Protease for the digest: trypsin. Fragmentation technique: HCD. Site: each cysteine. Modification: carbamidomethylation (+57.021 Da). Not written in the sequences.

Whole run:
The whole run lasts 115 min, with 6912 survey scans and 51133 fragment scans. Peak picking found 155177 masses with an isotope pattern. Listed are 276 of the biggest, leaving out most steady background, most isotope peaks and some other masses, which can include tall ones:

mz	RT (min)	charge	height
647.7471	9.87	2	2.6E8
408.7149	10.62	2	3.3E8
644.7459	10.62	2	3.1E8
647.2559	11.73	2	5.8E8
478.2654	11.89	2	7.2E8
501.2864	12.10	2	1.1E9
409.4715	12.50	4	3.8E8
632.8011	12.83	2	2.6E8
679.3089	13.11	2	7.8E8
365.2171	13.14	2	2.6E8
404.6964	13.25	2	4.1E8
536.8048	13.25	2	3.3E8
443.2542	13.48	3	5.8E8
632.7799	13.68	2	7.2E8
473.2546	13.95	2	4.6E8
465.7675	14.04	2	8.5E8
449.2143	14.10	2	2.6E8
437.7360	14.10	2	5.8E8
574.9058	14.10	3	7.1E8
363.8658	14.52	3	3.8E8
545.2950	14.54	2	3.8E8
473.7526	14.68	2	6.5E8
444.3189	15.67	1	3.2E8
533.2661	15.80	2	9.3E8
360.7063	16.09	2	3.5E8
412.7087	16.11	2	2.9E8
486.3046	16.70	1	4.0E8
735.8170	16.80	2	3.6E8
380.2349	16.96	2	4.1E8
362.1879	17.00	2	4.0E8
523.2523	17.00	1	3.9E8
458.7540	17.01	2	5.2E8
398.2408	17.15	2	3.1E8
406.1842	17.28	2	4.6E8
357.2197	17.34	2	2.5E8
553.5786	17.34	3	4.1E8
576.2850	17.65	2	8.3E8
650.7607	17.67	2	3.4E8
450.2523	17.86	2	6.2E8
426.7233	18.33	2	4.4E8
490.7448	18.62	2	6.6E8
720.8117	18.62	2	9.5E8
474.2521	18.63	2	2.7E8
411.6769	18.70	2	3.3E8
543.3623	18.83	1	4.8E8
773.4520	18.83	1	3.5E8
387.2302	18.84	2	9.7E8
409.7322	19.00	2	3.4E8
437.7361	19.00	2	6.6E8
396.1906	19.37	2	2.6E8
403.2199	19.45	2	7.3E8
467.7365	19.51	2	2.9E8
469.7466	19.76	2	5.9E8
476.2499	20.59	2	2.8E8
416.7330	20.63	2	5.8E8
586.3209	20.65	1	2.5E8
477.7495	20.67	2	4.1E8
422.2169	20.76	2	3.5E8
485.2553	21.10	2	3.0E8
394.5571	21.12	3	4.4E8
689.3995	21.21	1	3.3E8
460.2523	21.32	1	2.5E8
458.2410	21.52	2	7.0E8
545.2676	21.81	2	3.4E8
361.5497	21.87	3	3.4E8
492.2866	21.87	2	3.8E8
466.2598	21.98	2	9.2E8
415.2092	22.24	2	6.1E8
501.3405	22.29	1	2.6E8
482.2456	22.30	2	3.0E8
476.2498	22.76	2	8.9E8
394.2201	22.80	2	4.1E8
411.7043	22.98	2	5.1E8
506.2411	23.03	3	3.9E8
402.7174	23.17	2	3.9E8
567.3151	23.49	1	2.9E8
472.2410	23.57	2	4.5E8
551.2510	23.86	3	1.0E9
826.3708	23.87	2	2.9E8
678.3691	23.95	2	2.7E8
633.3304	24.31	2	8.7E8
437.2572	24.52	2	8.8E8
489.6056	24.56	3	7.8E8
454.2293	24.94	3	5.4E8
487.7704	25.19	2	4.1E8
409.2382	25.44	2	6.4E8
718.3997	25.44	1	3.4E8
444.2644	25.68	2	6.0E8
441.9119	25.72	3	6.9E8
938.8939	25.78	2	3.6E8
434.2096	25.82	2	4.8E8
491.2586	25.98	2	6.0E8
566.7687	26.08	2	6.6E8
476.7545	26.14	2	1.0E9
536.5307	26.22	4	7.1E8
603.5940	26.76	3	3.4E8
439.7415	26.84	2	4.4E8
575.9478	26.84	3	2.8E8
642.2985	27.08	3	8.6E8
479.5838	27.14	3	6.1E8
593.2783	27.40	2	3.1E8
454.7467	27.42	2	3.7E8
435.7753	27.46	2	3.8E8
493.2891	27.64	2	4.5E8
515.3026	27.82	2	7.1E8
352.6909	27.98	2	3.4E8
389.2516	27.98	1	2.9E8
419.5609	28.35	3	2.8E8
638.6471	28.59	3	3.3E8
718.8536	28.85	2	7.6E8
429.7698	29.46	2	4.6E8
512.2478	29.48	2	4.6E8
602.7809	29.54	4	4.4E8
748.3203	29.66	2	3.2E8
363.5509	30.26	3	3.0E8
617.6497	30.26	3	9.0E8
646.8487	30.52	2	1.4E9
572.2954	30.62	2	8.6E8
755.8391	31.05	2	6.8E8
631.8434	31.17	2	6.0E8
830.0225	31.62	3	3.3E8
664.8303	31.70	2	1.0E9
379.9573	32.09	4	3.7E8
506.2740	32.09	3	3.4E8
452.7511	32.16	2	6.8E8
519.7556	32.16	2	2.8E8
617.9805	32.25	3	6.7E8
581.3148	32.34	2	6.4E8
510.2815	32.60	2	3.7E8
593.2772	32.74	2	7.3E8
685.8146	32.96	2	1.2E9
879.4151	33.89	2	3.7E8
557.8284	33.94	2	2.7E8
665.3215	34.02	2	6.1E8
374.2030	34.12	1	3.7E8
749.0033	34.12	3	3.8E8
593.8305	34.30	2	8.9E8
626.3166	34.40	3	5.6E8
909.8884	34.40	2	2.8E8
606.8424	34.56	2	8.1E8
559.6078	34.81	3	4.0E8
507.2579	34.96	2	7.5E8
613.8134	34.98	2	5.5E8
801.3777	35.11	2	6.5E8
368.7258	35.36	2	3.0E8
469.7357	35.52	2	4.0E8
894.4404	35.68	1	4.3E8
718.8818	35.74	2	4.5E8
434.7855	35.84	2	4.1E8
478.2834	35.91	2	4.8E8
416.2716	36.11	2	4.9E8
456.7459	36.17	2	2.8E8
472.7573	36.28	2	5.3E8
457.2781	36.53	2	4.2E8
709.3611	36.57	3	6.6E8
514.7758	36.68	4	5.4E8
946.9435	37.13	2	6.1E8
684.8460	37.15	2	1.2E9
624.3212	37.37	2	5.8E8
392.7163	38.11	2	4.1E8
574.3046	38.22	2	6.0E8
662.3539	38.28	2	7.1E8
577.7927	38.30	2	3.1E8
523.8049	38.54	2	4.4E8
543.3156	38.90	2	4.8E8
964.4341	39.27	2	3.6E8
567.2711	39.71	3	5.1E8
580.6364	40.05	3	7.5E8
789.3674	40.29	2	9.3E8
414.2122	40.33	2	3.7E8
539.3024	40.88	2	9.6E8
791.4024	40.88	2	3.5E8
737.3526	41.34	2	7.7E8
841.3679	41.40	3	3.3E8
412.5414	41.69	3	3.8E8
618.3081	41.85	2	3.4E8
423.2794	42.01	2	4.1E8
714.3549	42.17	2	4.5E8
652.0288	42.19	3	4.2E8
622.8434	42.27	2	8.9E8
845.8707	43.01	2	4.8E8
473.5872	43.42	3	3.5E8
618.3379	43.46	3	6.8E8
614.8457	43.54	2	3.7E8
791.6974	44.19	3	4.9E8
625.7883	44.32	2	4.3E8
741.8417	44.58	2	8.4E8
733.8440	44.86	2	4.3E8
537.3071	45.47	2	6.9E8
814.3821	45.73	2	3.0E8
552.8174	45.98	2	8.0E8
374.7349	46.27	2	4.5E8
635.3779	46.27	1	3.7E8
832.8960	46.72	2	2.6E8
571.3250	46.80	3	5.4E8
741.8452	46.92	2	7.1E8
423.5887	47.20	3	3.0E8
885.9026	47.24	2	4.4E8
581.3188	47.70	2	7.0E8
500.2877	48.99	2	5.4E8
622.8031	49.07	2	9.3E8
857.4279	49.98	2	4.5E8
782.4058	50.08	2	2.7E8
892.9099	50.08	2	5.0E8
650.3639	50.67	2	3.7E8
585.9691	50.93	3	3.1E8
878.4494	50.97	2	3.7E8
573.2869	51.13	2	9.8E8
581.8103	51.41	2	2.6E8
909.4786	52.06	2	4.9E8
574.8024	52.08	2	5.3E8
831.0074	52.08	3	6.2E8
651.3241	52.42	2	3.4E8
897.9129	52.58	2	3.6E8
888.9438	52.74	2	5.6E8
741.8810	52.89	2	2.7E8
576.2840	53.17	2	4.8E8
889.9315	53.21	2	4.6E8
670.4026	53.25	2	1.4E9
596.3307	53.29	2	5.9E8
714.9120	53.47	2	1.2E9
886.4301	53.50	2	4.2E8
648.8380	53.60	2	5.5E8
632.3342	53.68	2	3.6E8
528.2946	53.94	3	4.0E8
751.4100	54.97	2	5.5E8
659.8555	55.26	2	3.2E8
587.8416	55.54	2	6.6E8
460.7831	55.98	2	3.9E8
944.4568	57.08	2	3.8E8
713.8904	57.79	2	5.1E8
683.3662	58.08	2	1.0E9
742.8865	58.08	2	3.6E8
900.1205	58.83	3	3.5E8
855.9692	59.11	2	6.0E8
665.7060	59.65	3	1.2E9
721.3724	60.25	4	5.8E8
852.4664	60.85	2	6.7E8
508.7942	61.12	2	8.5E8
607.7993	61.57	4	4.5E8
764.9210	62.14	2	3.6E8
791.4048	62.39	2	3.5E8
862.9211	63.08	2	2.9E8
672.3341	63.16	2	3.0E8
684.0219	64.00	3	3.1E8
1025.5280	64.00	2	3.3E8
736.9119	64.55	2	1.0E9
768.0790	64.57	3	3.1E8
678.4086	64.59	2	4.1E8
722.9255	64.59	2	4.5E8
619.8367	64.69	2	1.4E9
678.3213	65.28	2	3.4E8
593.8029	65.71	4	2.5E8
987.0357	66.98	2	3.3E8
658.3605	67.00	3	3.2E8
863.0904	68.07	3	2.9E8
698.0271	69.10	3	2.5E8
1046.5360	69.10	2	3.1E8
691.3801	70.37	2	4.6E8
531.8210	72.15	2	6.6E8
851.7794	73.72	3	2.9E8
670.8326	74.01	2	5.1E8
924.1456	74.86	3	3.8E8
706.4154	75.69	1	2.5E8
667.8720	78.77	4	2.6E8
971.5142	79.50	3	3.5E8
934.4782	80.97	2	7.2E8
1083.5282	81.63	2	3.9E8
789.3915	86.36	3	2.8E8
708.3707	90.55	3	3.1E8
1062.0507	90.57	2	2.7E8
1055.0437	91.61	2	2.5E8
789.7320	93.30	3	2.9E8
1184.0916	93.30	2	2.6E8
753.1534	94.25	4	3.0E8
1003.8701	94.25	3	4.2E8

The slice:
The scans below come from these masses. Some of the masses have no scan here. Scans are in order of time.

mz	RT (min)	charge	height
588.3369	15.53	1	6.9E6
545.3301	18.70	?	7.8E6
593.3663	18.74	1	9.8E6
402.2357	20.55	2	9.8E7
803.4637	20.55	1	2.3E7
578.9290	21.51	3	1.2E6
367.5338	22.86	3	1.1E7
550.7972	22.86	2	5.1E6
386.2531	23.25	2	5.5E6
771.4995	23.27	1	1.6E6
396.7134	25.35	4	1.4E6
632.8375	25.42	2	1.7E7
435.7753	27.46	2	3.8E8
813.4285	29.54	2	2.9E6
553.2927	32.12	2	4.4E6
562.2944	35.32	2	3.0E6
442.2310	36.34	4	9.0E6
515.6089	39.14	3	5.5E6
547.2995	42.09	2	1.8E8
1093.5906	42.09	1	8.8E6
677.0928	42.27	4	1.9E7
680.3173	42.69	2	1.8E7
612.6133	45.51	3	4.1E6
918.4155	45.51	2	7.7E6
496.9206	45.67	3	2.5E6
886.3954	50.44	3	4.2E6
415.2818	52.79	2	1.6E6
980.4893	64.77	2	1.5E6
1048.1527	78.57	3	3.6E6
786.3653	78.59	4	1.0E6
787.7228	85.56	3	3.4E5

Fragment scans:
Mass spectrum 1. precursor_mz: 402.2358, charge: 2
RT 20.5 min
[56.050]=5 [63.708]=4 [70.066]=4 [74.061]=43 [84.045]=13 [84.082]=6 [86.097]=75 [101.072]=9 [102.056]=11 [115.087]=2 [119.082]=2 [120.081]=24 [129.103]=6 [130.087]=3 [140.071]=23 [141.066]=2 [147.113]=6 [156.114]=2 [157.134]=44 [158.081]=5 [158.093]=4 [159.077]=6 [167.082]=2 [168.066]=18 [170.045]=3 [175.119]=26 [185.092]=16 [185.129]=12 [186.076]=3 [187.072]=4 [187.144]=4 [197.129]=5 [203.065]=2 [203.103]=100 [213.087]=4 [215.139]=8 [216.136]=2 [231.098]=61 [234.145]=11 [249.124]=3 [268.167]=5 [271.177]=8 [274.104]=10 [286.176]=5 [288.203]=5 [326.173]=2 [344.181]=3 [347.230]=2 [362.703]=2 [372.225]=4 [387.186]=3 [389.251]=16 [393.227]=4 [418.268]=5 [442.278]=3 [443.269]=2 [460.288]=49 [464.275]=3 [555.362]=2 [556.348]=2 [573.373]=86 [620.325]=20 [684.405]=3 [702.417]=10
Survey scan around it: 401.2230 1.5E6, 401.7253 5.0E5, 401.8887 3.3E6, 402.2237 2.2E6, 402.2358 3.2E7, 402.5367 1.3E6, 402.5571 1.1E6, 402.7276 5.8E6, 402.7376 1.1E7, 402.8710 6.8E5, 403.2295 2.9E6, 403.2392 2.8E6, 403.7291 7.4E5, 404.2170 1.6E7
Interpreted peaks:
y1	175.119
y2	288.203
y3	389.251
y4	460.288
y5	573.373
y6	702.417
b2	231.098
b3	344.181
y1-NH3	158.093
y2-NH3	271.177
y3-NH3	372.225
y4-H2O	442.278
y5-H2O	555.362
y5-NH3	556.348
y6-H2O	684.405
b2-H2O	213.087
b3-H2O	326.173
a1	74.061
a2	203.103
parent-H2O 2+	393.227
internal-LA-CO	157.134
internal-LA	185.129
internal-TL-CO	187.144
internal-TL-H2O	197.129
internal-TL	215.139
internal-LAT-H2O	268.167
internal-LAT	286.176
imm E-H2O	84.045
imm L/I	86.097
imm E	102.056
Matches:
1. TELATLR: 98%

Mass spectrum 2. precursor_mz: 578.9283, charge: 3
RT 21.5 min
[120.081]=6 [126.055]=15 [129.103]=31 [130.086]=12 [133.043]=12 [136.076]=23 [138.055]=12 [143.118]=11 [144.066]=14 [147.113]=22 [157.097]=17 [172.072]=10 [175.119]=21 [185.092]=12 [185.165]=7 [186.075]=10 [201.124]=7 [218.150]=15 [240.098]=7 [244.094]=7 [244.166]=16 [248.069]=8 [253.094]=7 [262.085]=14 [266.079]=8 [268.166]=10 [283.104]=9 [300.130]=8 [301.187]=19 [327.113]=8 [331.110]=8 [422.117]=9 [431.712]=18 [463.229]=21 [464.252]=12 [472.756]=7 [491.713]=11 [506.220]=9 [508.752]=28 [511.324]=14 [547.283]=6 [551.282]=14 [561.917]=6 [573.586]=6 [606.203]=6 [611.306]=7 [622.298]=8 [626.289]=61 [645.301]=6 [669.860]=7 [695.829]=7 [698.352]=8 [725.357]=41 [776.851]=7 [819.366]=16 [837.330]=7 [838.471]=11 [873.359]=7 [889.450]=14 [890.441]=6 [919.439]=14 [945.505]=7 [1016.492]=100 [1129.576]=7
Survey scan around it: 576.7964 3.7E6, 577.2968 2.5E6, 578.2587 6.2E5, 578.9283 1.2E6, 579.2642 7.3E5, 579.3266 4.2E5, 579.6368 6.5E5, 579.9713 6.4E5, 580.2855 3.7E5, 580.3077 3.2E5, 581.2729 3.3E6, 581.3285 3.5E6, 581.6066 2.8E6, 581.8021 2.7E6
Interpreted peaks:
y1	175.119
y4	463.229
y5	626.289
y6	725.357
y7 2+	431.712
y8	919.439
y9	1016.492
y9 2+	508.752
y10	1129.576
y11 2+	645.301
y12 2+	695.829
y14 2+	819.366
b2	185.092
b5	606.203
b8	873.359
b3-H2O	327.113
a2	157.097
internal-SC	248.069
internal-CT	262.085
internal-LPG	268.166
internal-CTC	422.117
imm C(cam)	133.043
imm Y	136.076
Matches:
1. PSCTCLPGHVYSNSR: 99%

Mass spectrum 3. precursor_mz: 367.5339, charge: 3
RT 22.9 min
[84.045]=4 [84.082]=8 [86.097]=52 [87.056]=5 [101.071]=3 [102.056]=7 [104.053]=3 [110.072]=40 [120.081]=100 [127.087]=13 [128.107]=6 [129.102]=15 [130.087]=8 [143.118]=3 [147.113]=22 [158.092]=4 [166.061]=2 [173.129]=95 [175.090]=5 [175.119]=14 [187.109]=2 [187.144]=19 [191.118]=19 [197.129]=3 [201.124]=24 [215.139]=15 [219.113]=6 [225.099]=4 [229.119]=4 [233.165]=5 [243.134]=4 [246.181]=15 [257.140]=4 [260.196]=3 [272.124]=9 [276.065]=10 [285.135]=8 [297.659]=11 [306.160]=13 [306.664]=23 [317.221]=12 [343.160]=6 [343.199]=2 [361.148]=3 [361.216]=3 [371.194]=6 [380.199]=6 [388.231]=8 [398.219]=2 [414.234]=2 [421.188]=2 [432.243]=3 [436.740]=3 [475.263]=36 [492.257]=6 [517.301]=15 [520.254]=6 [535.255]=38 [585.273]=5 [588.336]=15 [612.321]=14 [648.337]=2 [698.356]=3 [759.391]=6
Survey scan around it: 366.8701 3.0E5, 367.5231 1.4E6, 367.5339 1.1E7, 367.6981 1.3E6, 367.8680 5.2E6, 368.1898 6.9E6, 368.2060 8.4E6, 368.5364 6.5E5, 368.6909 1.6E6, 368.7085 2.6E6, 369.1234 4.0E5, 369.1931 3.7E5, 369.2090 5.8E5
Interpreted peaks:
y1	175.119
y4	388.231
y5	475.263
y6	612.321
y6 2+	306.664
y7	759.391
y7 2+	380.199
y8 2+	436.740
b2	229.119
y1-NH3	158.092
y6-H2O 2+	297.659
y7-H2O 2+	371.194
y9-H2O 2+	492.257
a2	201.124
internal-EL-CO	215.139
internal-HS	225.099
internal-EL	243.134
internal-FH-CO	257.140
internal-FH	285.135
internal-LFH	398.219
imm E-H2O	84.045
imm L/I	86.097
imm E	102.056
imm H	110.072
imm F	120.081
Matches:
1. VELFHSAAAR: 99%

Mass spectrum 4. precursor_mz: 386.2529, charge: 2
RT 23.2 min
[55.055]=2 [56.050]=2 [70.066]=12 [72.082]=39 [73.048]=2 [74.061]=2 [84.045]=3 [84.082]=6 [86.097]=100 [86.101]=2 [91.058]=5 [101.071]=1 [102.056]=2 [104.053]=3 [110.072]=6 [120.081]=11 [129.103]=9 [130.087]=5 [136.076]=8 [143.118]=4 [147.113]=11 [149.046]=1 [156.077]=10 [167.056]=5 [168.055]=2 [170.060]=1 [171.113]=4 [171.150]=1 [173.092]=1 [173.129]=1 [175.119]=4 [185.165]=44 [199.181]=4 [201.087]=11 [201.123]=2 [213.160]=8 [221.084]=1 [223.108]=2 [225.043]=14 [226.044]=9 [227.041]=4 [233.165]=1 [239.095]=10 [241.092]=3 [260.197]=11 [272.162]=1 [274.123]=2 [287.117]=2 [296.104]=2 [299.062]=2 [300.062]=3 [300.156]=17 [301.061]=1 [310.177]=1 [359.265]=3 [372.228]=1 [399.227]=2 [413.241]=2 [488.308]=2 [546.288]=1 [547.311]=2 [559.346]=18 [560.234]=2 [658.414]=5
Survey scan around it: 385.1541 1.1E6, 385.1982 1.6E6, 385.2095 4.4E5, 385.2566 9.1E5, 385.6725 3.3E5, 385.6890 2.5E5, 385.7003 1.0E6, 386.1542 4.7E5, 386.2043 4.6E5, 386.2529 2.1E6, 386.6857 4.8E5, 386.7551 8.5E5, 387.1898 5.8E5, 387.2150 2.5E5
Interpreted peaks:
y1	147.113
y2	260.197
y3	359.265
y4	488.308
y5	559.346
y6	658.414
b2	213.160
b4	413.241
y1-H2O	129.103
y1-NH3	130.087
a2	185.165
internal-VA-CO	143.118
internal-VA	171.113
internal-AE-CO	173.092
internal-AE	201.087
internal-VAE	300.156
internal-VAEV	399.227
imm V	72.082
imm E-H2O	84.045
imm K-NH3	84.082
imm L/I	86.097
imm E	102.056
Matches:
1. LVAEVIK: 99%

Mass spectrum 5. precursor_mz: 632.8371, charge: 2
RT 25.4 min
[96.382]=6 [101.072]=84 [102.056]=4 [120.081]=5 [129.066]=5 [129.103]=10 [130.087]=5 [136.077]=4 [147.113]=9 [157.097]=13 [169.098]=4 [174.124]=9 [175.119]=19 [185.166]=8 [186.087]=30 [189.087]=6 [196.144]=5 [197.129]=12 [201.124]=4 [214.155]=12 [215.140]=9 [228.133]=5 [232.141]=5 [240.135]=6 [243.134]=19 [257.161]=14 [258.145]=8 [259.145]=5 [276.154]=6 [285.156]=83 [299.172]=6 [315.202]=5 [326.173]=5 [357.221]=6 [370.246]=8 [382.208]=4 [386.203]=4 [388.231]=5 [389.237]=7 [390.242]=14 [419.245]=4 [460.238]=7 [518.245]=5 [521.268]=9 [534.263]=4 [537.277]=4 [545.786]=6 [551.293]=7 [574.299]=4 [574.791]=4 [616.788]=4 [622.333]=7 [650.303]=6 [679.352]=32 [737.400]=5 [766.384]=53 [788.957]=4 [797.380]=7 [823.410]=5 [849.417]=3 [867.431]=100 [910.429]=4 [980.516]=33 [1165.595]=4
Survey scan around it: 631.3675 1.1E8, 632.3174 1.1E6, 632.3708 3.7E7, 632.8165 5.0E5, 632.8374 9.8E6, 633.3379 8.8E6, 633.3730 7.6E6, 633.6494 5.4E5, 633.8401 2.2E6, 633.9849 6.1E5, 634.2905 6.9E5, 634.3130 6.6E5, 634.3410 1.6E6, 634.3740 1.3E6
Interpreted peaks:
y1	175.119
y3	388.231
y4	551.293
y5	622.333
y6	679.352
y7	766.384
y8	867.431
y9	980.516
y11	1165.595
b2	157.097
b3	285.156
y4-NH3	534.263
y8-H2O	849.417
y10-H2O 2+	545.786
y11-H2O 2+	574.299
y11-NH3 2+	574.791
a2	129.103
a3	257.161
internal-GA	129.066
internal-GQ	186.087
internal-TS	189.087
internal-IT-H2O	197.129
internal-IT	215.140
internal-GQI	299.172
imm Q	101.072
imm Y	136.077
Matches:
1. VGQITSGAYNVR: 99%

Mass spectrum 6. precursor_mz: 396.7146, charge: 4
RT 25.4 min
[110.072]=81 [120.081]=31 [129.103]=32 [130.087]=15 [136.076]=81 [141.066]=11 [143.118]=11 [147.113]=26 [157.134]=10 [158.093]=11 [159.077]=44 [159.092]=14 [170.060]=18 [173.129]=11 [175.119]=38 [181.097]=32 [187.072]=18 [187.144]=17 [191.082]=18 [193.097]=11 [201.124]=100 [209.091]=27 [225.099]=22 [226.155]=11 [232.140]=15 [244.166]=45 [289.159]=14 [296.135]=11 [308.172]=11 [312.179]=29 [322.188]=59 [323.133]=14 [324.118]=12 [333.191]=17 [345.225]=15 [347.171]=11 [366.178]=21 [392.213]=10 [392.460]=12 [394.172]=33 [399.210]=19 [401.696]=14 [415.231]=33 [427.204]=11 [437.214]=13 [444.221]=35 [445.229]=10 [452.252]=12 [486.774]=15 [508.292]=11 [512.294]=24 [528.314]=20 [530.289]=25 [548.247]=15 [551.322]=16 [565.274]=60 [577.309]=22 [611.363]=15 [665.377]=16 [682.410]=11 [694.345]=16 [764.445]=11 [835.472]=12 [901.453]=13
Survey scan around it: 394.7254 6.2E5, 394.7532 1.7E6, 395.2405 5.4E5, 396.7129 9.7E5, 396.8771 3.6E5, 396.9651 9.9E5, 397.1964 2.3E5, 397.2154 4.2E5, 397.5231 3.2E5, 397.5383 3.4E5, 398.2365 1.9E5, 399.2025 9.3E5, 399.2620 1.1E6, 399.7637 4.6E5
Interpreted peaks:
y1	147.113
y2	244.166
y4	415.231
y5	528.314
y6	665.377
y6 2+	333.191
y7	764.445
y8	835.472
y9 2+	486.774
y10 2+	530.289
y1-H2O	129.103
y1-NH3	130.087
y2-H2O	226.155
b2-NH3	209.091
b3-H2O	323.133
b3-NH3	324.118
b4-H2O	394.172
b7-H2O 2+	366.178
b8-H2O 2+	401.696
b9-H2O	901.453
parent-H2O 4+	392.213
parent-NH3 4+	392.460
internal-SHA	296.135
internal-HAV	308.172
internal-HAVH	445.229
imm H	110.072
Matches:
1. QPDALSHAVHIGNPK: 99%

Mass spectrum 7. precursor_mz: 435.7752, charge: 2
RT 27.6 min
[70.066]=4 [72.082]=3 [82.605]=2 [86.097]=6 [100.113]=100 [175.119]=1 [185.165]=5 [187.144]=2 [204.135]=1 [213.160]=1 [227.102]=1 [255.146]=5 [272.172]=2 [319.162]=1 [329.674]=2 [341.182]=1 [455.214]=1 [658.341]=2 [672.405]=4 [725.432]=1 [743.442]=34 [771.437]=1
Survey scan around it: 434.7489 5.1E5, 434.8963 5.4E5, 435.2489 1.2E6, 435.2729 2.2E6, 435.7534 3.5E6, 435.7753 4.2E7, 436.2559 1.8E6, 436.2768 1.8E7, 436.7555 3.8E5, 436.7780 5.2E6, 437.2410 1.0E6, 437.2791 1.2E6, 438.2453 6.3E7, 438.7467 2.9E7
Interpreted peaks: none made
Matches: no peptide assigned

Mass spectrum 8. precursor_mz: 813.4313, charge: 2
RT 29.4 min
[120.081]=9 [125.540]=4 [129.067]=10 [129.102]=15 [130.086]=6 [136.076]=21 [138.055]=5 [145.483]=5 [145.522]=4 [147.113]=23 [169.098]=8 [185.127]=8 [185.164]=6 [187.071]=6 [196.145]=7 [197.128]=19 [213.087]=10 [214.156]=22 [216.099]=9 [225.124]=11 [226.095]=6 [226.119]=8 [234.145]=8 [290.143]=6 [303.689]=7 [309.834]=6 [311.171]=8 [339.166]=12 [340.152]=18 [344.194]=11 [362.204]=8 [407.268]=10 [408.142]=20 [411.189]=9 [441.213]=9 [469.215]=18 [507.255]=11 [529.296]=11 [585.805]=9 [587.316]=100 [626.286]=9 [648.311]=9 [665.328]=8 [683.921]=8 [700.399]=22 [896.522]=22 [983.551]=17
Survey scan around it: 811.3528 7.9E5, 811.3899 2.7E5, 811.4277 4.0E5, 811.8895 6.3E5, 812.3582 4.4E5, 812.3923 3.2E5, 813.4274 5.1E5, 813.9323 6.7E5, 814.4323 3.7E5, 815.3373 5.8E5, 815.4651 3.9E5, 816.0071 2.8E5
Interpreted peaks:
y1	147.113
y2	234.145
y3	362.204
y5	587.316
y6	700.399
y8	896.522
y9	983.551
y1-H2O	129.102
y1-NH3	130.086
y3-H2O	344.194
b2-NH3	225.124
b3-H2O	339.166
b3-NH3	340.152
b4-NH3	411.189
a2	214.156
internal-GA	129.067
internal-DA	187.071
internal-PV	197.128
internal-QS	216.099
internal-PQ	226.119
internal-PVLP	407.268
internal-PQQS	441.213
Matches:
1. QIDASGASPVLPQQSK: 90%

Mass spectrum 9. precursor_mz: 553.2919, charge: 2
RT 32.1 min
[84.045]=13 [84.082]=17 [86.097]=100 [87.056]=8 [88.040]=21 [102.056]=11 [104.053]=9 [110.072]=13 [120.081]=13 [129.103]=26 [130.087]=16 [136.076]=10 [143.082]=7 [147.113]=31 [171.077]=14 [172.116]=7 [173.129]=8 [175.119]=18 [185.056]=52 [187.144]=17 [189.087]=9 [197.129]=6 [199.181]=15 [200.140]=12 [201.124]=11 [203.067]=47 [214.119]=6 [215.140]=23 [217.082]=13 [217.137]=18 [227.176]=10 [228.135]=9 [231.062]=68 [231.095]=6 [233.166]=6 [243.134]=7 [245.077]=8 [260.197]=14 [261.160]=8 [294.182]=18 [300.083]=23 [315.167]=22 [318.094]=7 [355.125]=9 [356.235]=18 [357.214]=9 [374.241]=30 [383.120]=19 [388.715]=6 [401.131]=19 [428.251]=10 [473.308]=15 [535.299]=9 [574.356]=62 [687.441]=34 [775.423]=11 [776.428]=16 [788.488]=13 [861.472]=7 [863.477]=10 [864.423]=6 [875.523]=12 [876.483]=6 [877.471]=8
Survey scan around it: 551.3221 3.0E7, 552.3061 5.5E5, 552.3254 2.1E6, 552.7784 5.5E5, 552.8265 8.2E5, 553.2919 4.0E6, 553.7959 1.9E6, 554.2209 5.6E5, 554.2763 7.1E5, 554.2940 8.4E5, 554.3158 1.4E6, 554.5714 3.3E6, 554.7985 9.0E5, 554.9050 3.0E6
Interpreted peaks:
y1	147.113
y2	260.197
y3	374.241
y4	473.308
y5	574.356
y6	687.441
y7	788.488
y8	875.523
b2	231.062
b3	318.094
y1-H2O	129.103
y1-NH3	130.087
y3-NH3	357.214
b3-H2O	300.083
b4-H2O	401.131
a1	88.040
a2	203.067
internal-ST-H2O	171.077
internal-TV-CO	173.129
internal-TI-CO	187.144
internal-ST	189.087
internal-TI-H2O	197.129
internal-NI-CO	200.140
internal-TV	201.124
internal-VN	214.119
internal-TI	215.140
internal-NI	228.135
internal-TVN	315.167
internal-ITVN	428.251
imm K-NH3	84.082
imm L/I	86.097
imm N	87.056
Matches:
1. DDSTITVNIK: 99%

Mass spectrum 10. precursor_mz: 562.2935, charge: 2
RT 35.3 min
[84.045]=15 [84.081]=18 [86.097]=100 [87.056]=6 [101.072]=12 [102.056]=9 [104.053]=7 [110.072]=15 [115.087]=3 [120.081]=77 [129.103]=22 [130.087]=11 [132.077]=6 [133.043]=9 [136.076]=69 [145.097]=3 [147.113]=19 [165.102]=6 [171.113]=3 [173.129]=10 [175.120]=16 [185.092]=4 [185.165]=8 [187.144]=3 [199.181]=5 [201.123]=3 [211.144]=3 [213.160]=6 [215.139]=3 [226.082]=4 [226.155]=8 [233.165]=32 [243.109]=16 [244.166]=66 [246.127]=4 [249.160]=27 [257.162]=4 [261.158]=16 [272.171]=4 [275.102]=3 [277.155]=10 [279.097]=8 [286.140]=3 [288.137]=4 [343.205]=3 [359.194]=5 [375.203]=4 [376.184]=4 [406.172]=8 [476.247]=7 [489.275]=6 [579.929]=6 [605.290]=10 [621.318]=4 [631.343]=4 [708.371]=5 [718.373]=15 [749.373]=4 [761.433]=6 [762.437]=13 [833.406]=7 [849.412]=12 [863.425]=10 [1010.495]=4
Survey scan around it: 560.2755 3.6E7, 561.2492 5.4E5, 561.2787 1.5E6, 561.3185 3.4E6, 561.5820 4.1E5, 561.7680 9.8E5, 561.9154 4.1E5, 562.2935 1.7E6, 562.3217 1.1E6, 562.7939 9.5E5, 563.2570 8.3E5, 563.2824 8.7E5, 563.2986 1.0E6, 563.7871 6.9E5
Interpreted peaks:
y1	147.113
y2	244.166
y3	359.194
y5	621.318
y7	863.425
y8	1010.495
b2	261.158
b3	375.203
y1-H2O	129.103
y1-NH3	130.087
y2-H2O	226.155
a2	233.165
internal-NQ	243.109
internal-NQY	406.172
imm Q-NH3	84.045
imm K-NH3	84.081
imm L/I	86.097
imm N	87.056
imm Q	101.072
imm F	120.081
imm Y	136.076
Matches:
1. LFNQYVDPK: 99%

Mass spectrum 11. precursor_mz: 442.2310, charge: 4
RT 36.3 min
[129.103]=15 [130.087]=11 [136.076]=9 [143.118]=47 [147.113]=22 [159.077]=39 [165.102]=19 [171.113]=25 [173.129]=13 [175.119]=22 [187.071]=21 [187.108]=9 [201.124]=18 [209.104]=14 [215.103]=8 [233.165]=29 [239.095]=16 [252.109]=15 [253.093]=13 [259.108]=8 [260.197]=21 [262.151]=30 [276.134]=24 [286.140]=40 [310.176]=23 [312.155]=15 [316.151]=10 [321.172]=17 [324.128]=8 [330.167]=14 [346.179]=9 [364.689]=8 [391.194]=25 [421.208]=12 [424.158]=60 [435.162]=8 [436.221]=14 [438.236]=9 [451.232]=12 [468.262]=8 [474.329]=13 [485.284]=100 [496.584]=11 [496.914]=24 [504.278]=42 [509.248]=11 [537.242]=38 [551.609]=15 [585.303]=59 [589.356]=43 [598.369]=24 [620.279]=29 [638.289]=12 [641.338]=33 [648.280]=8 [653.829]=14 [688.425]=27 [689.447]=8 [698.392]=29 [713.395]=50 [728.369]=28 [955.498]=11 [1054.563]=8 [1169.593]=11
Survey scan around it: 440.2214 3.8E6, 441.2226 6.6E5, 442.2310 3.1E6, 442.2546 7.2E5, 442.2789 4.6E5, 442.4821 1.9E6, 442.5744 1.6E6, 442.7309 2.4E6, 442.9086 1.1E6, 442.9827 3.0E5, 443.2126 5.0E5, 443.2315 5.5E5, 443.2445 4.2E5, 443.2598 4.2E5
Interpreted peaks:
y1	175.119
y2	262.151
y3	391.194
y4	504.278
y5	641.338
y5 2+	321.172
y6	728.369
y6 2+	364.689
y8	955.498
y9	1054.563
y10	1169.593
y10 2+	585.303
y11 2+	653.829
y11 3+	436.221
y14 3+	551.609
a2	233.165
internal-IES-H2O	312.155
internal-AHD	324.128
internal-IES	330.167
Matches:
1. LFQAHDVNLSHIESR: 99%

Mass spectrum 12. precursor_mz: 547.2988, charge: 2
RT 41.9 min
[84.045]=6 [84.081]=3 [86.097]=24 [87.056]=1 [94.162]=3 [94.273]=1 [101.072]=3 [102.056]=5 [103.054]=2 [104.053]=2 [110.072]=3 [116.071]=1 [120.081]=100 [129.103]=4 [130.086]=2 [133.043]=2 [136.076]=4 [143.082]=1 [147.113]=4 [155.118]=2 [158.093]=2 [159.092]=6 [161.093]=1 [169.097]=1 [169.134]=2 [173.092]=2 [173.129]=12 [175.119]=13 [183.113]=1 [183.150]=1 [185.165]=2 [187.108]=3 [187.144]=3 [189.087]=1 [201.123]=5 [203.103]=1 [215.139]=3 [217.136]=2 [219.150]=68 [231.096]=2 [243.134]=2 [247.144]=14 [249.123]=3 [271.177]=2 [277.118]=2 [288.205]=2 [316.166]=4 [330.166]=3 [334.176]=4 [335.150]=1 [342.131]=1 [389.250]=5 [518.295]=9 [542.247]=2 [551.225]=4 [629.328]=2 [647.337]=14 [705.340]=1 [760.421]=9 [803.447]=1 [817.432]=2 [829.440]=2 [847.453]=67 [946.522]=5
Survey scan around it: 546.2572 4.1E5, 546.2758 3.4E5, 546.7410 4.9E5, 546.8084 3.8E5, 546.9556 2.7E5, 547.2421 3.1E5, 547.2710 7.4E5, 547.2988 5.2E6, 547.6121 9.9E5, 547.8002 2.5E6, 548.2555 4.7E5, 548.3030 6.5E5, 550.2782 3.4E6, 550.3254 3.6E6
Interpreted peaks:
y1	175.119
y2	288.205
y3	389.250
y4	518.295
y5	647.337
y6	760.421
y7	847.453
y8	946.522
b2	247.144
b3	334.176
b6	705.340
y1-NH3	158.093
y2-NH3	271.177
y5-H2O	629.328
y7-H2O	829.440
b3-H2O	316.166
a2	219.150
internal-VS-H2O	169.097
internal-SL-CO	173.129
internal-SL-H2O	183.113
internal-VS	187.108
internal-TI-CO	187.144
internal-SL	201.123
internal-ET-CO	203.103
internal-TI	215.139
internal-ET	231.096
internal-LE	243.134
internal-SLE	330.166
imm E-H2O	84.045
imm L/I	86.097
imm E	102.056
imm F	120.081
Matches:
1. FVSLEETIR: 99%

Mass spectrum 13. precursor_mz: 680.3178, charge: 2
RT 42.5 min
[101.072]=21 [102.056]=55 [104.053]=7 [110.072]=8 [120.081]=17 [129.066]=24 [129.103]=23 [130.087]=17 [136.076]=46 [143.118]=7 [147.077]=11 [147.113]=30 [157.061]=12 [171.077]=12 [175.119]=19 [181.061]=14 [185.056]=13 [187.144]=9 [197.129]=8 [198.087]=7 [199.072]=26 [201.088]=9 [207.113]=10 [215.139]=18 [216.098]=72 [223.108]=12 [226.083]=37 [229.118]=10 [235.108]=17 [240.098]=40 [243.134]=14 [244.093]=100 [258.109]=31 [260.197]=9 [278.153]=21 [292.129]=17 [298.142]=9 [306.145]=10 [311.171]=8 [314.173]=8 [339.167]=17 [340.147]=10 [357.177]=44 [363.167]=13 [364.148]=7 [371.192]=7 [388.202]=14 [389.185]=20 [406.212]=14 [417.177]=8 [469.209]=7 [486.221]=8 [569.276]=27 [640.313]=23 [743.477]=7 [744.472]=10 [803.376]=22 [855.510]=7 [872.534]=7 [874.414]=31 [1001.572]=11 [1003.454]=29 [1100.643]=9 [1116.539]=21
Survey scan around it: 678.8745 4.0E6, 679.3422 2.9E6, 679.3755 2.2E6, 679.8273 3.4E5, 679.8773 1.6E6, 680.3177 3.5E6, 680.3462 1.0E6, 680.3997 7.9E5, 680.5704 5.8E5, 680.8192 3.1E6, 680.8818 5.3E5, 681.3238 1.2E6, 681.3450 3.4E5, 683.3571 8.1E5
Interpreted peaks:
y1	147.113
y2	278.153
y3	406.212
y4	569.276
y5	640.313
y6	803.376
y7	874.414
y8	1003.454
y9	1116.539
b2	244.093
b3	357.177
b4	486.221
y1-H2O	129.103
y1-NH3	130.087
y3-H2O	388.202
y3-NH3	389.185
b2-H2O	226.083
b3-H2O	339.167
b3-NH3	340.147
a2	216.098
internal-EA	201.088
internal-AY-CO	207.113
internal-EL-CO	215.139
internal-AY	235.108
internal-EL	243.134
internal-YQ	292.129
internal-AYA	306.145
internal-LEA	314.173
internal-AYQ	363.167
internal-EAY	364.148
internal-AYAY	469.209
imm Q	101.072
imm E	102.056
imm M	104.053
imm Y	136.076
Matches:
1. NELEAYAYQMK: 99%

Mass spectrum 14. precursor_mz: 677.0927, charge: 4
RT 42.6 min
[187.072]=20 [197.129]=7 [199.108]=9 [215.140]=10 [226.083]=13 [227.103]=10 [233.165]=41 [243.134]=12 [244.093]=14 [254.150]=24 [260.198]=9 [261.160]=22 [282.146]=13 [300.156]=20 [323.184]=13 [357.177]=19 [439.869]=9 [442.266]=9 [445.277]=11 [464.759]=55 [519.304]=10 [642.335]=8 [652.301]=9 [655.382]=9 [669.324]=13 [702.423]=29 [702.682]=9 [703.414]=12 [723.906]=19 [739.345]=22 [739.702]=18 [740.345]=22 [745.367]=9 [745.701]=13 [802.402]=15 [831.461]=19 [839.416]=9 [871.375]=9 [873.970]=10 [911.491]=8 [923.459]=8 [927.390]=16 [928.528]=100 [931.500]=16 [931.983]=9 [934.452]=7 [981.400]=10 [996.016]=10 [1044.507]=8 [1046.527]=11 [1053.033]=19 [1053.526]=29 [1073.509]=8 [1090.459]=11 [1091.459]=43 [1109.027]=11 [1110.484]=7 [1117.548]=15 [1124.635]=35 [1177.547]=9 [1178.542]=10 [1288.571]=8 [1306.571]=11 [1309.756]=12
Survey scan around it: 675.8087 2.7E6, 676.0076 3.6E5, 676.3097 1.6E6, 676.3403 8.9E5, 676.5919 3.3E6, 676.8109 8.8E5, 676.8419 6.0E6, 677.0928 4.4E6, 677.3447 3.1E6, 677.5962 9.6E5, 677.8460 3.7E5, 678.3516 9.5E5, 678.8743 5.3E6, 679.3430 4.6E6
Interpreted peaks: none made
Matches: unassigned
Several fragments fit a peptide of similar m/z: GIEGIENEDNWHGKPVPEGTVNAIK, charge 4, m/z 676.59; its peaks: y2 260.198, b3 300.156, b4 357.177, y4 445.277, y8 831.461, y11 1124.635, y13 1309.756

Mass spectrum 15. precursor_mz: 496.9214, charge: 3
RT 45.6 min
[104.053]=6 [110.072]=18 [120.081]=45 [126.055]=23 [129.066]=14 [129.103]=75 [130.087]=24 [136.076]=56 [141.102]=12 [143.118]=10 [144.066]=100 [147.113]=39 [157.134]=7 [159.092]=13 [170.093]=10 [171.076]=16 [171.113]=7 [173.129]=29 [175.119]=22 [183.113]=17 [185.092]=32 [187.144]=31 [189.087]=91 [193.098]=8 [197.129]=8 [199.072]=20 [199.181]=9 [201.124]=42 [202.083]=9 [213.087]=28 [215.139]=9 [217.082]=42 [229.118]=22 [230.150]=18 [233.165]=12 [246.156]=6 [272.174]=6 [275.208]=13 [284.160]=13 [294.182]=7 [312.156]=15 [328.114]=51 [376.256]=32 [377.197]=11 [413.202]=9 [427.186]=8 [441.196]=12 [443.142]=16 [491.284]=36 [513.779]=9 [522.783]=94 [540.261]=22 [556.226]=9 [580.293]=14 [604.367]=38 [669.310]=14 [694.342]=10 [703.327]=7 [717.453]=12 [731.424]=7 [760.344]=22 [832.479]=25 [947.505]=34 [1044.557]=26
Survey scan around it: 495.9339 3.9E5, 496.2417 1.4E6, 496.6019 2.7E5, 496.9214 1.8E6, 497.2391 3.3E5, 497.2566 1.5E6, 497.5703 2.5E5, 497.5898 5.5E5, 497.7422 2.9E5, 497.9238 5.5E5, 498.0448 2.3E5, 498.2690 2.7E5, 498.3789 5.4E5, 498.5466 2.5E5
Interpreted peaks:
y1	147.113
y2	275.208
y3	376.256
y4	491.284
y5	604.367
y6	717.453
y7	832.479
y8	947.505
y9	1044.557
y9 2+	522.783
y10 2+	580.293
b2	217.082
y1-H2O	129.103
y1-NH3	130.087
y9-H2O 2+	513.779
b2-H2O	199.072
b3-H2O	312.156
b4-H2O	427.186
a2	189.087
internal-DPD	328.114
internal-LDPD	441.196
internal-DPDD	443.142
internal-PDDLLD	669.310
Matches:
1. DTLDPDDLLDTKK: 99%

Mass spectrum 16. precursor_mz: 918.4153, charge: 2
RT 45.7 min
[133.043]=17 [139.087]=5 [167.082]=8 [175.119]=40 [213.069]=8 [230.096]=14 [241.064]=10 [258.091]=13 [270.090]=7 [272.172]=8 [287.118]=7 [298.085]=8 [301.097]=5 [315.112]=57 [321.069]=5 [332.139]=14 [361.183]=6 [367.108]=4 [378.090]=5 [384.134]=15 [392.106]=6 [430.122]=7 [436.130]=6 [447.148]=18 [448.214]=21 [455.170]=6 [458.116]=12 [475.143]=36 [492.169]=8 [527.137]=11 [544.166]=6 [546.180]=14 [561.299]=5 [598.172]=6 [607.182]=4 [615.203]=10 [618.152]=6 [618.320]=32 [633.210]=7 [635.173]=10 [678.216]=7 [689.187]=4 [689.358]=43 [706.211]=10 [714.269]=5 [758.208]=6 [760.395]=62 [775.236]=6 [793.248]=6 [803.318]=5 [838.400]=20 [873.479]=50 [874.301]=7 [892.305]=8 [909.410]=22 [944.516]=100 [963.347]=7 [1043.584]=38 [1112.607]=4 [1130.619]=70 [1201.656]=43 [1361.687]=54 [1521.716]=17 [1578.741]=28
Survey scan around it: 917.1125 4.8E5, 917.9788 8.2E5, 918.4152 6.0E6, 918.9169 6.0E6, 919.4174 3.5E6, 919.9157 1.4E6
Interpreted peaks:
y1	175.119
y3	361.183
y4	448.214
y5	561.299
y6	618.320
y7	689.358
y8	760.395
y9	873.479
y10	944.516
y11	1043.584
y12	1130.619
y13	1201.656
y14	1361.687
y15	1521.716
y16	1578.741
y17 2+	838.400
b2	258.091
b3	315.112
b4	475.143
b5	635.173
b6	706.211
b7	793.248
b8	892.305
b9	963.347
y12-H2O	1112.607
b7-H2O	775.236
b8-H2O	874.301
a1	133.043
a2	230.096
a3	287.118
a4	447.148
a5	607.182
a6	678.216
parent-H2O 2+	909.410
internal-CC	321.069
internal-GCC	378.090
internal-CCA	392.106
internal-PGCCA	546.180
internal-PGCCAS	633.210
Matches:
1. CPGCCASVALAAGLSADR: 99%

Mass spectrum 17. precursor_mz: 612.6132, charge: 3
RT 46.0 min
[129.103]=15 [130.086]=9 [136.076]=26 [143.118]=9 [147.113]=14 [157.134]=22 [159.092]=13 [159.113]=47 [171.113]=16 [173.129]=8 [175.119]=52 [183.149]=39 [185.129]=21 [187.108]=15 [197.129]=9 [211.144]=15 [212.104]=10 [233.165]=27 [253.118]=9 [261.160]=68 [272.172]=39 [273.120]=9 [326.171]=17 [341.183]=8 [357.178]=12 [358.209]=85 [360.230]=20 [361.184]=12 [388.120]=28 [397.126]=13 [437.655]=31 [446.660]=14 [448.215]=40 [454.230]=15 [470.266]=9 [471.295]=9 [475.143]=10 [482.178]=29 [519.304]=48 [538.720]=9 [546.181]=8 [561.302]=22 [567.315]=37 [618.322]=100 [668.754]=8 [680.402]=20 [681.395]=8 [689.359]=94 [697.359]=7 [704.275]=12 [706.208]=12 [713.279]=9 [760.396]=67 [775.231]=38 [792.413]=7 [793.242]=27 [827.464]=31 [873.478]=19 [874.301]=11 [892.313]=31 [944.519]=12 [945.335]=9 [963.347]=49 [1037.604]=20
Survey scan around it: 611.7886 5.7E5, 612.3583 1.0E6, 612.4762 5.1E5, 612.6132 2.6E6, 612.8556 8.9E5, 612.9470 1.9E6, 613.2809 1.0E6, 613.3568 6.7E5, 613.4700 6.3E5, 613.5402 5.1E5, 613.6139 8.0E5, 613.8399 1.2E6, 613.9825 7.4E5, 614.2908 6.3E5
The same neutral mass as scan 16, at another charge and at about the same time. Recurring here: scan 16's y3, y4, y5, y6, y7, y8, y9 and y10.
Interpreted peaks:
y1	175.119
y3	361.184
y4	448.215
y5	561.302
y6	618.322
y7	689.359
y8	760.396
y9	873.478
y10	944.519
b4	475.143
b6	706.208
b7	793.242
b8	892.313
b9	963.347
y2-NH3	273.120
b7-H2O	775.231
b8-H2O	874.301
b9-H2O	945.335
internal-PGCCA	546.181
Matches:
1. CPGCCASVALAAGLSADR: 98%

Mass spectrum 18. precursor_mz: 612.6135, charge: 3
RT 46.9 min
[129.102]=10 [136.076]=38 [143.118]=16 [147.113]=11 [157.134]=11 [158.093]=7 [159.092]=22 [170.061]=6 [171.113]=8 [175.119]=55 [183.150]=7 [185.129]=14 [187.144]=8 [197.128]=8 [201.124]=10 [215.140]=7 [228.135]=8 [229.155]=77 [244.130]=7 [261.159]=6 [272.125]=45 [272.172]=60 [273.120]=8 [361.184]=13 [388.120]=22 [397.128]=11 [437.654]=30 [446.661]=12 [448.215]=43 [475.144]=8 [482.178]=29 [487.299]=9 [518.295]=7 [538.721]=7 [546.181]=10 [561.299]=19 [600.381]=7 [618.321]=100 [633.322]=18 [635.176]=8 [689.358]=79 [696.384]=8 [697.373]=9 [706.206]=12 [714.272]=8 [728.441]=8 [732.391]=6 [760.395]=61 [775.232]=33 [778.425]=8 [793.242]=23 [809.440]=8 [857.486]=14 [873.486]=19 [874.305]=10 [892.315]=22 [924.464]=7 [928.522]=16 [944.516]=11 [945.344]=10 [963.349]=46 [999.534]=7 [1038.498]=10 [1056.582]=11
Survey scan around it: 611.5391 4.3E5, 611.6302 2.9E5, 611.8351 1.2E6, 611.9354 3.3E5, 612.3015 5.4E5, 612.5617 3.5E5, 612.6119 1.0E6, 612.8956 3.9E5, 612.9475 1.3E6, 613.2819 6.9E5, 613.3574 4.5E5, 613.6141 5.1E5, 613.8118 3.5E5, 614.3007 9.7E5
The same precursor as scan 17. Recurring here: that scan's y3, y4, y5, y6, y7, y8, y9 and y10.
Interpreted peaks:
y1	175.119
y3	361.184
y4	448.215
y5	561.299
y6	618.321
y7	689.358
y8	760.395
y9	873.486
y10	944.516
b4	475.144
b5	635.176
b6	706.206
b7	793.242
b8	892.315
b9	963.349
y1-NH3	158.093
y2-NH3	273.120
b7-H2O	775.232
b8-H2O	874.305
b9-H2O	945.344
internal-VA-CO	143.118
internal-AL-CO	157.134
internal-VA	171.113
internal-AL	185.129
internal-LS	201.124
internal-PGCCA	546.181
Matches:
1. CPGCCASVALAAGLSADR: 98%

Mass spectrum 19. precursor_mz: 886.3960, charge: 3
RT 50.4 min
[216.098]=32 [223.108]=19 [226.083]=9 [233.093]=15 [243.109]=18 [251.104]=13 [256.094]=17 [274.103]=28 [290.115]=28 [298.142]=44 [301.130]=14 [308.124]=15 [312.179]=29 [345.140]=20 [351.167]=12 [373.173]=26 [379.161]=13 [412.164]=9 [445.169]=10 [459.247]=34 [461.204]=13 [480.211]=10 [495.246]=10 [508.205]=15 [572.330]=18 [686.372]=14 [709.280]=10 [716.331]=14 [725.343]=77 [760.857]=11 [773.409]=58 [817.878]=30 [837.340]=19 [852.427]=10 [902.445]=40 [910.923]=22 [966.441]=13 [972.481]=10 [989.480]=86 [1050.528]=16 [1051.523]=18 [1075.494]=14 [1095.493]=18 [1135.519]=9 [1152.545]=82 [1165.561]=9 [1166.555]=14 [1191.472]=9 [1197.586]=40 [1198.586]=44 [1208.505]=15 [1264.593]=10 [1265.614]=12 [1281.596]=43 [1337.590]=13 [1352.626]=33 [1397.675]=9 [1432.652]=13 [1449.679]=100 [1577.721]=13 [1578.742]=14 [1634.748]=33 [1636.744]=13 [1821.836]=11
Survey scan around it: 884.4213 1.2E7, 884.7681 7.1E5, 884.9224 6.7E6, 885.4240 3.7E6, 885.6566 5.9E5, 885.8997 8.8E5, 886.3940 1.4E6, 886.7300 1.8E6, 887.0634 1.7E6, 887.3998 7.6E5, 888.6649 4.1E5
Interpreted peaks:
y2	312.179
y3	459.247
y4	572.330
y5	686.372
y6	773.409
y7	902.445
y8	989.480
y8 2+	495.246
y9	1152.545
y10	1281.596
y11	1352.626
y12	1449.679
y12 2+	725.343
y13 2+	760.857
y14	1577.721
y15	1634.748
y15 2+	817.878
y16 2+	910.923
y19 2+	1075.494
b2	251.104
b3	308.124
b4	379.161
b5	508.205
b7	709.280
b8	837.340
b12	1208.505
y9-NH3	1135.519
y12-NH3	1432.652
y12-H2O 2+	716.331
y17-NH3 2+	966.441
b2-H2O	233.093
b3-H2O	290.115
b12-NH3	1191.472
a2	223.108
a4	351.167
a5	480.211
internal-SGA	216.098
internal-NQ	243.109
internal-PAE	298.142
internal-WGG	301.130
internal-SGAE	345.140
internal-PAEY	461.204
Matches:
1. YSGAESNQWGGAPAEYSESNLFHR: 99%

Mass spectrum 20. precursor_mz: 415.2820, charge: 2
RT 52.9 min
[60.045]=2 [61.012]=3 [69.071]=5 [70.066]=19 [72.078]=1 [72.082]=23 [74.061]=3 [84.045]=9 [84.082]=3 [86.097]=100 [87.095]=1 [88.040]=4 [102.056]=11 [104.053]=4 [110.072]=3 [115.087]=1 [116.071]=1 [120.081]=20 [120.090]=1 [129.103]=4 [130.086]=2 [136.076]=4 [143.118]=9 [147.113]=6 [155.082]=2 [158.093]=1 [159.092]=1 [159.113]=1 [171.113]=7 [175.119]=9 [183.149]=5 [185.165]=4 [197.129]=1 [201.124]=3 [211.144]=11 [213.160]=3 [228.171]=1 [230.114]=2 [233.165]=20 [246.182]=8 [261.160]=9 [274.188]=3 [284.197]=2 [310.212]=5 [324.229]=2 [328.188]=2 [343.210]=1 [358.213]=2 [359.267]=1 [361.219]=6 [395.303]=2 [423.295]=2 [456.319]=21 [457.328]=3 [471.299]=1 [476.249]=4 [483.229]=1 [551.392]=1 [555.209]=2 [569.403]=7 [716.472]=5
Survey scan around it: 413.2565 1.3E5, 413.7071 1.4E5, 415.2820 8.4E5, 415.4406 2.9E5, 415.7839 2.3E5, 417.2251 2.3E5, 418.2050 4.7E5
Interpreted peaks:
y1	147.113
y2	246.182
y3	359.267
y4	456.319
y5	569.403
y6	716.472
b2	261.160
b4	471.299
y1-H2O	129.103
y1-NH3	130.086
y2-H2O	228.171
a2	233.165
internal-LP-CO	183.149
internal-LV-CO	185.165
internal-LP	211.144
internal-LV	213.160
internal-PLV	310.212
internal-LPL	324.229
internal-FLP	358.213
internal-LPLV	423.295
imm P	70.066
imm V	72.082
imm K-NH3	84.082
imm L/I	86.097
imm F	120.081
Matches:
1. IFLPLVK: 99%

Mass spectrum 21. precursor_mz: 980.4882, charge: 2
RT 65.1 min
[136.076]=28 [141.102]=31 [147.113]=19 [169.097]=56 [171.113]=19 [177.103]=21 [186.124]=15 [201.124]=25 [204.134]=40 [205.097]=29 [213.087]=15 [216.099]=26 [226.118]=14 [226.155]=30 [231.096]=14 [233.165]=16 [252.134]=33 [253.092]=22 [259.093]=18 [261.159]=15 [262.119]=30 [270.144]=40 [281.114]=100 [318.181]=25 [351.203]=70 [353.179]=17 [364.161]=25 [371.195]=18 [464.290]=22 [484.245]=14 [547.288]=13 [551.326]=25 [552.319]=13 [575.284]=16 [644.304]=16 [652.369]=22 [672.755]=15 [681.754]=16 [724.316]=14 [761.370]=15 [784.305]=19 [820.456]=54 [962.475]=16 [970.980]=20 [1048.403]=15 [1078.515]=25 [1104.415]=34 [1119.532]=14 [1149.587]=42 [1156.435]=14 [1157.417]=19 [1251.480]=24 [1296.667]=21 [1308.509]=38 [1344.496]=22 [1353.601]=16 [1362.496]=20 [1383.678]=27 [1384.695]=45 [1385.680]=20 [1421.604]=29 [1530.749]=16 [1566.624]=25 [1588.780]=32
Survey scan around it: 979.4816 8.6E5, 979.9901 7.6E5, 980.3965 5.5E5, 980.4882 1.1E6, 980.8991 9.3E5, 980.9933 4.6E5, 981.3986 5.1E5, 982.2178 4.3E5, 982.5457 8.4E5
Interpreted peaks: none made
Matches: unidentified

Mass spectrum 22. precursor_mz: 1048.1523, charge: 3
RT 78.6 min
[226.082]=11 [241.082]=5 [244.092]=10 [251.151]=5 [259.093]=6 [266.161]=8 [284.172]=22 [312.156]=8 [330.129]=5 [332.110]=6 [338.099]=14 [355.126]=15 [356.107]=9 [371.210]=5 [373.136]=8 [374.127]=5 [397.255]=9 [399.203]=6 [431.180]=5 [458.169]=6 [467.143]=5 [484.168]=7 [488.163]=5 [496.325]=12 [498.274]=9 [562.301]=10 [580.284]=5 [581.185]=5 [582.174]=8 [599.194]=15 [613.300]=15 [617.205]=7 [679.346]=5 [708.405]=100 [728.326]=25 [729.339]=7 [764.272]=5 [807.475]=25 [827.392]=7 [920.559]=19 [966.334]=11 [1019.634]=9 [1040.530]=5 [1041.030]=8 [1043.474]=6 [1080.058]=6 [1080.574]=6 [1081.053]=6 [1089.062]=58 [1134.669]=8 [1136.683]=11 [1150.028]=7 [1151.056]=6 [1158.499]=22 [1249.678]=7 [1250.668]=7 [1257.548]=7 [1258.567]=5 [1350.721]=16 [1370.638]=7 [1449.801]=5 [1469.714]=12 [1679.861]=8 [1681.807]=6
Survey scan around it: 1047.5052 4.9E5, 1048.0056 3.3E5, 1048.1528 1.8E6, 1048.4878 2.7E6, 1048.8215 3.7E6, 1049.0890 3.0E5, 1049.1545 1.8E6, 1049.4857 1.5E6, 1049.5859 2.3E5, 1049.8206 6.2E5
Interpreted peaks:
y2	284.172
y3	397.255
y4	496.325
y6	708.405
y7	807.475
y8	920.559
y9	1019.634
y10	1134.669
y11	1249.678
y12	1350.721
y13	1449.801
y15	1679.861
y19 2+	1040.530
y20 2+	1089.062
b2	244.092
b3	373.136
b5	617.205
b6	764.272
b8	966.334
y2-H2O	266.161
y20-H2O 2+	1080.058
b2-H2O	226.082
b3-H2O	355.126
b3-NH3	356.107
b4-H2O	484.168
b5-H2O	599.194
internal-EE-H2O	241.082
internal-LH	251.151
internal-EE	259.093
internal-VPD	312.156
internal-VDD	330.129
internal-TDD	332.110
internal-PPGF	399.203
internal-DDVT	431.180
internal-NEED	488.163
internal-PPGFV	498.274
internal-PDVLH	562.301
internal-PPGFVD	613.300
y19 2+ M+1	1041.030
Matches:
1. ENEEDFSDPPGFVDDVTDDVLVPDVLHK: 99%

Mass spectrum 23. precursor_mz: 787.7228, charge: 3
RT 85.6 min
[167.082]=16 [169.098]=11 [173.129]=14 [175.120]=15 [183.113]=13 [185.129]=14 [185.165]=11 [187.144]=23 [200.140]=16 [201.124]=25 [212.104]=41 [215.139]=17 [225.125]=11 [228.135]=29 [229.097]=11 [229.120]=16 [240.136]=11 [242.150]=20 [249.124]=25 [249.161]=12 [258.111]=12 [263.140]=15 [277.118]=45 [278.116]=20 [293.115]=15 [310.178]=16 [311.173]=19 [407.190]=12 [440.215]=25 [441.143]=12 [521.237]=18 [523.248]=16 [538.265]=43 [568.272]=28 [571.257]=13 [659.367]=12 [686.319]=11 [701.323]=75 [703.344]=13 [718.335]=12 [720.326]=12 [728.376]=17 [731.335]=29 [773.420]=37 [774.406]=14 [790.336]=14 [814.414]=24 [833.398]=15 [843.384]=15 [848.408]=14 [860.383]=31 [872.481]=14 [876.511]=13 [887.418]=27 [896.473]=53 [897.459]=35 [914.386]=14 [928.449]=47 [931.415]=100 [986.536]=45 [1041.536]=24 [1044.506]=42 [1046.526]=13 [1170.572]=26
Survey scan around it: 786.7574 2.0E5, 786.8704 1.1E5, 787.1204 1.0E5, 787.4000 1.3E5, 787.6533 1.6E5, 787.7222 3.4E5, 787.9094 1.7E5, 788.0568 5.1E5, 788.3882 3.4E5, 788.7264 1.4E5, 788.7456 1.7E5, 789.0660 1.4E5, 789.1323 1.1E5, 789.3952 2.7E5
Interpreted peaks:
y2	310.178
y4	538.265
y5	701.323
y6	814.414
y7	928.449
y8	1041.536
y9	1170.572
y14 2+	897.459
b2	212.104
b3	311.173
b4	440.215
b5	568.272
b6	731.335
b7	860.383
b8	931.415
b9	1044.506
y3-NH3	407.190
y4-NH3	521.237
b8-NH3	914.386
a6	703.344
internal-AI	185.129
internal-LN-CO	200.140
internal-VE-CO	201.124
internal-LN	228.135
internal-VE	229.120
internal-FE-CO	249.124
internal-EQ	258.111
internal-FE	277.118
internal-YN	278.116
internal-YE	293.115
Matches:
1. PNVEQYEAIFELNLYNNYK: 99%

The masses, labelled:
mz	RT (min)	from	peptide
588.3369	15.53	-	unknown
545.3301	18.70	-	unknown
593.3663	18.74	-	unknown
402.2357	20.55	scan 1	TELATLR
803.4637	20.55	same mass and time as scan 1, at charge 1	TELATLR
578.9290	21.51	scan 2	PSCTCLPGHVYSNSR
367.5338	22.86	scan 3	VELFHSAAAR
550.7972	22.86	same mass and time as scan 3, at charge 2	VELFHSAAAR
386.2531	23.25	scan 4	LVAEVIK
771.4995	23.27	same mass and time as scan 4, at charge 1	LVAEVIK
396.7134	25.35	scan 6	QPDALSHAVHIGNPK
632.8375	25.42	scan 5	VGQITSGAYNVR
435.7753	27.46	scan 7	unknown
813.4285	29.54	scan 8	QIDASGASPVLPQQSK
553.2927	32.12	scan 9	DDSTITVNIK
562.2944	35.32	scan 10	LFNQYVDPK
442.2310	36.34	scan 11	LFQAHDVNLSHIESR
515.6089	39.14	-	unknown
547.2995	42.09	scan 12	FVSLEETIR
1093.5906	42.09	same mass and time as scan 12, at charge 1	FVSLEETIR
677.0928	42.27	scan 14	unknown
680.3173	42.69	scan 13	NELEAYAYQMK
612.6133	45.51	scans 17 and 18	CPGCCASVALAAGLSADR
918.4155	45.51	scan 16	CPGCCASVALAAGLSADR
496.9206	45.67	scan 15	DTLDPDDLLDTKK
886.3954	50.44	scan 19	YSGAESNQWGGAPAEYSESNLFHR
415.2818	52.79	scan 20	IFLPLVK
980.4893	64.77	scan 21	unknown
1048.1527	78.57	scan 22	ENEEDFSDPPGFVDDVTDDVLVPDVLHK
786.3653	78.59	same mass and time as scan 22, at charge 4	ENEEDFSDPPGFVDDVTDDVLVPDVLHK
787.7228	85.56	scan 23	PNVEQYEAIFELNLYNNYK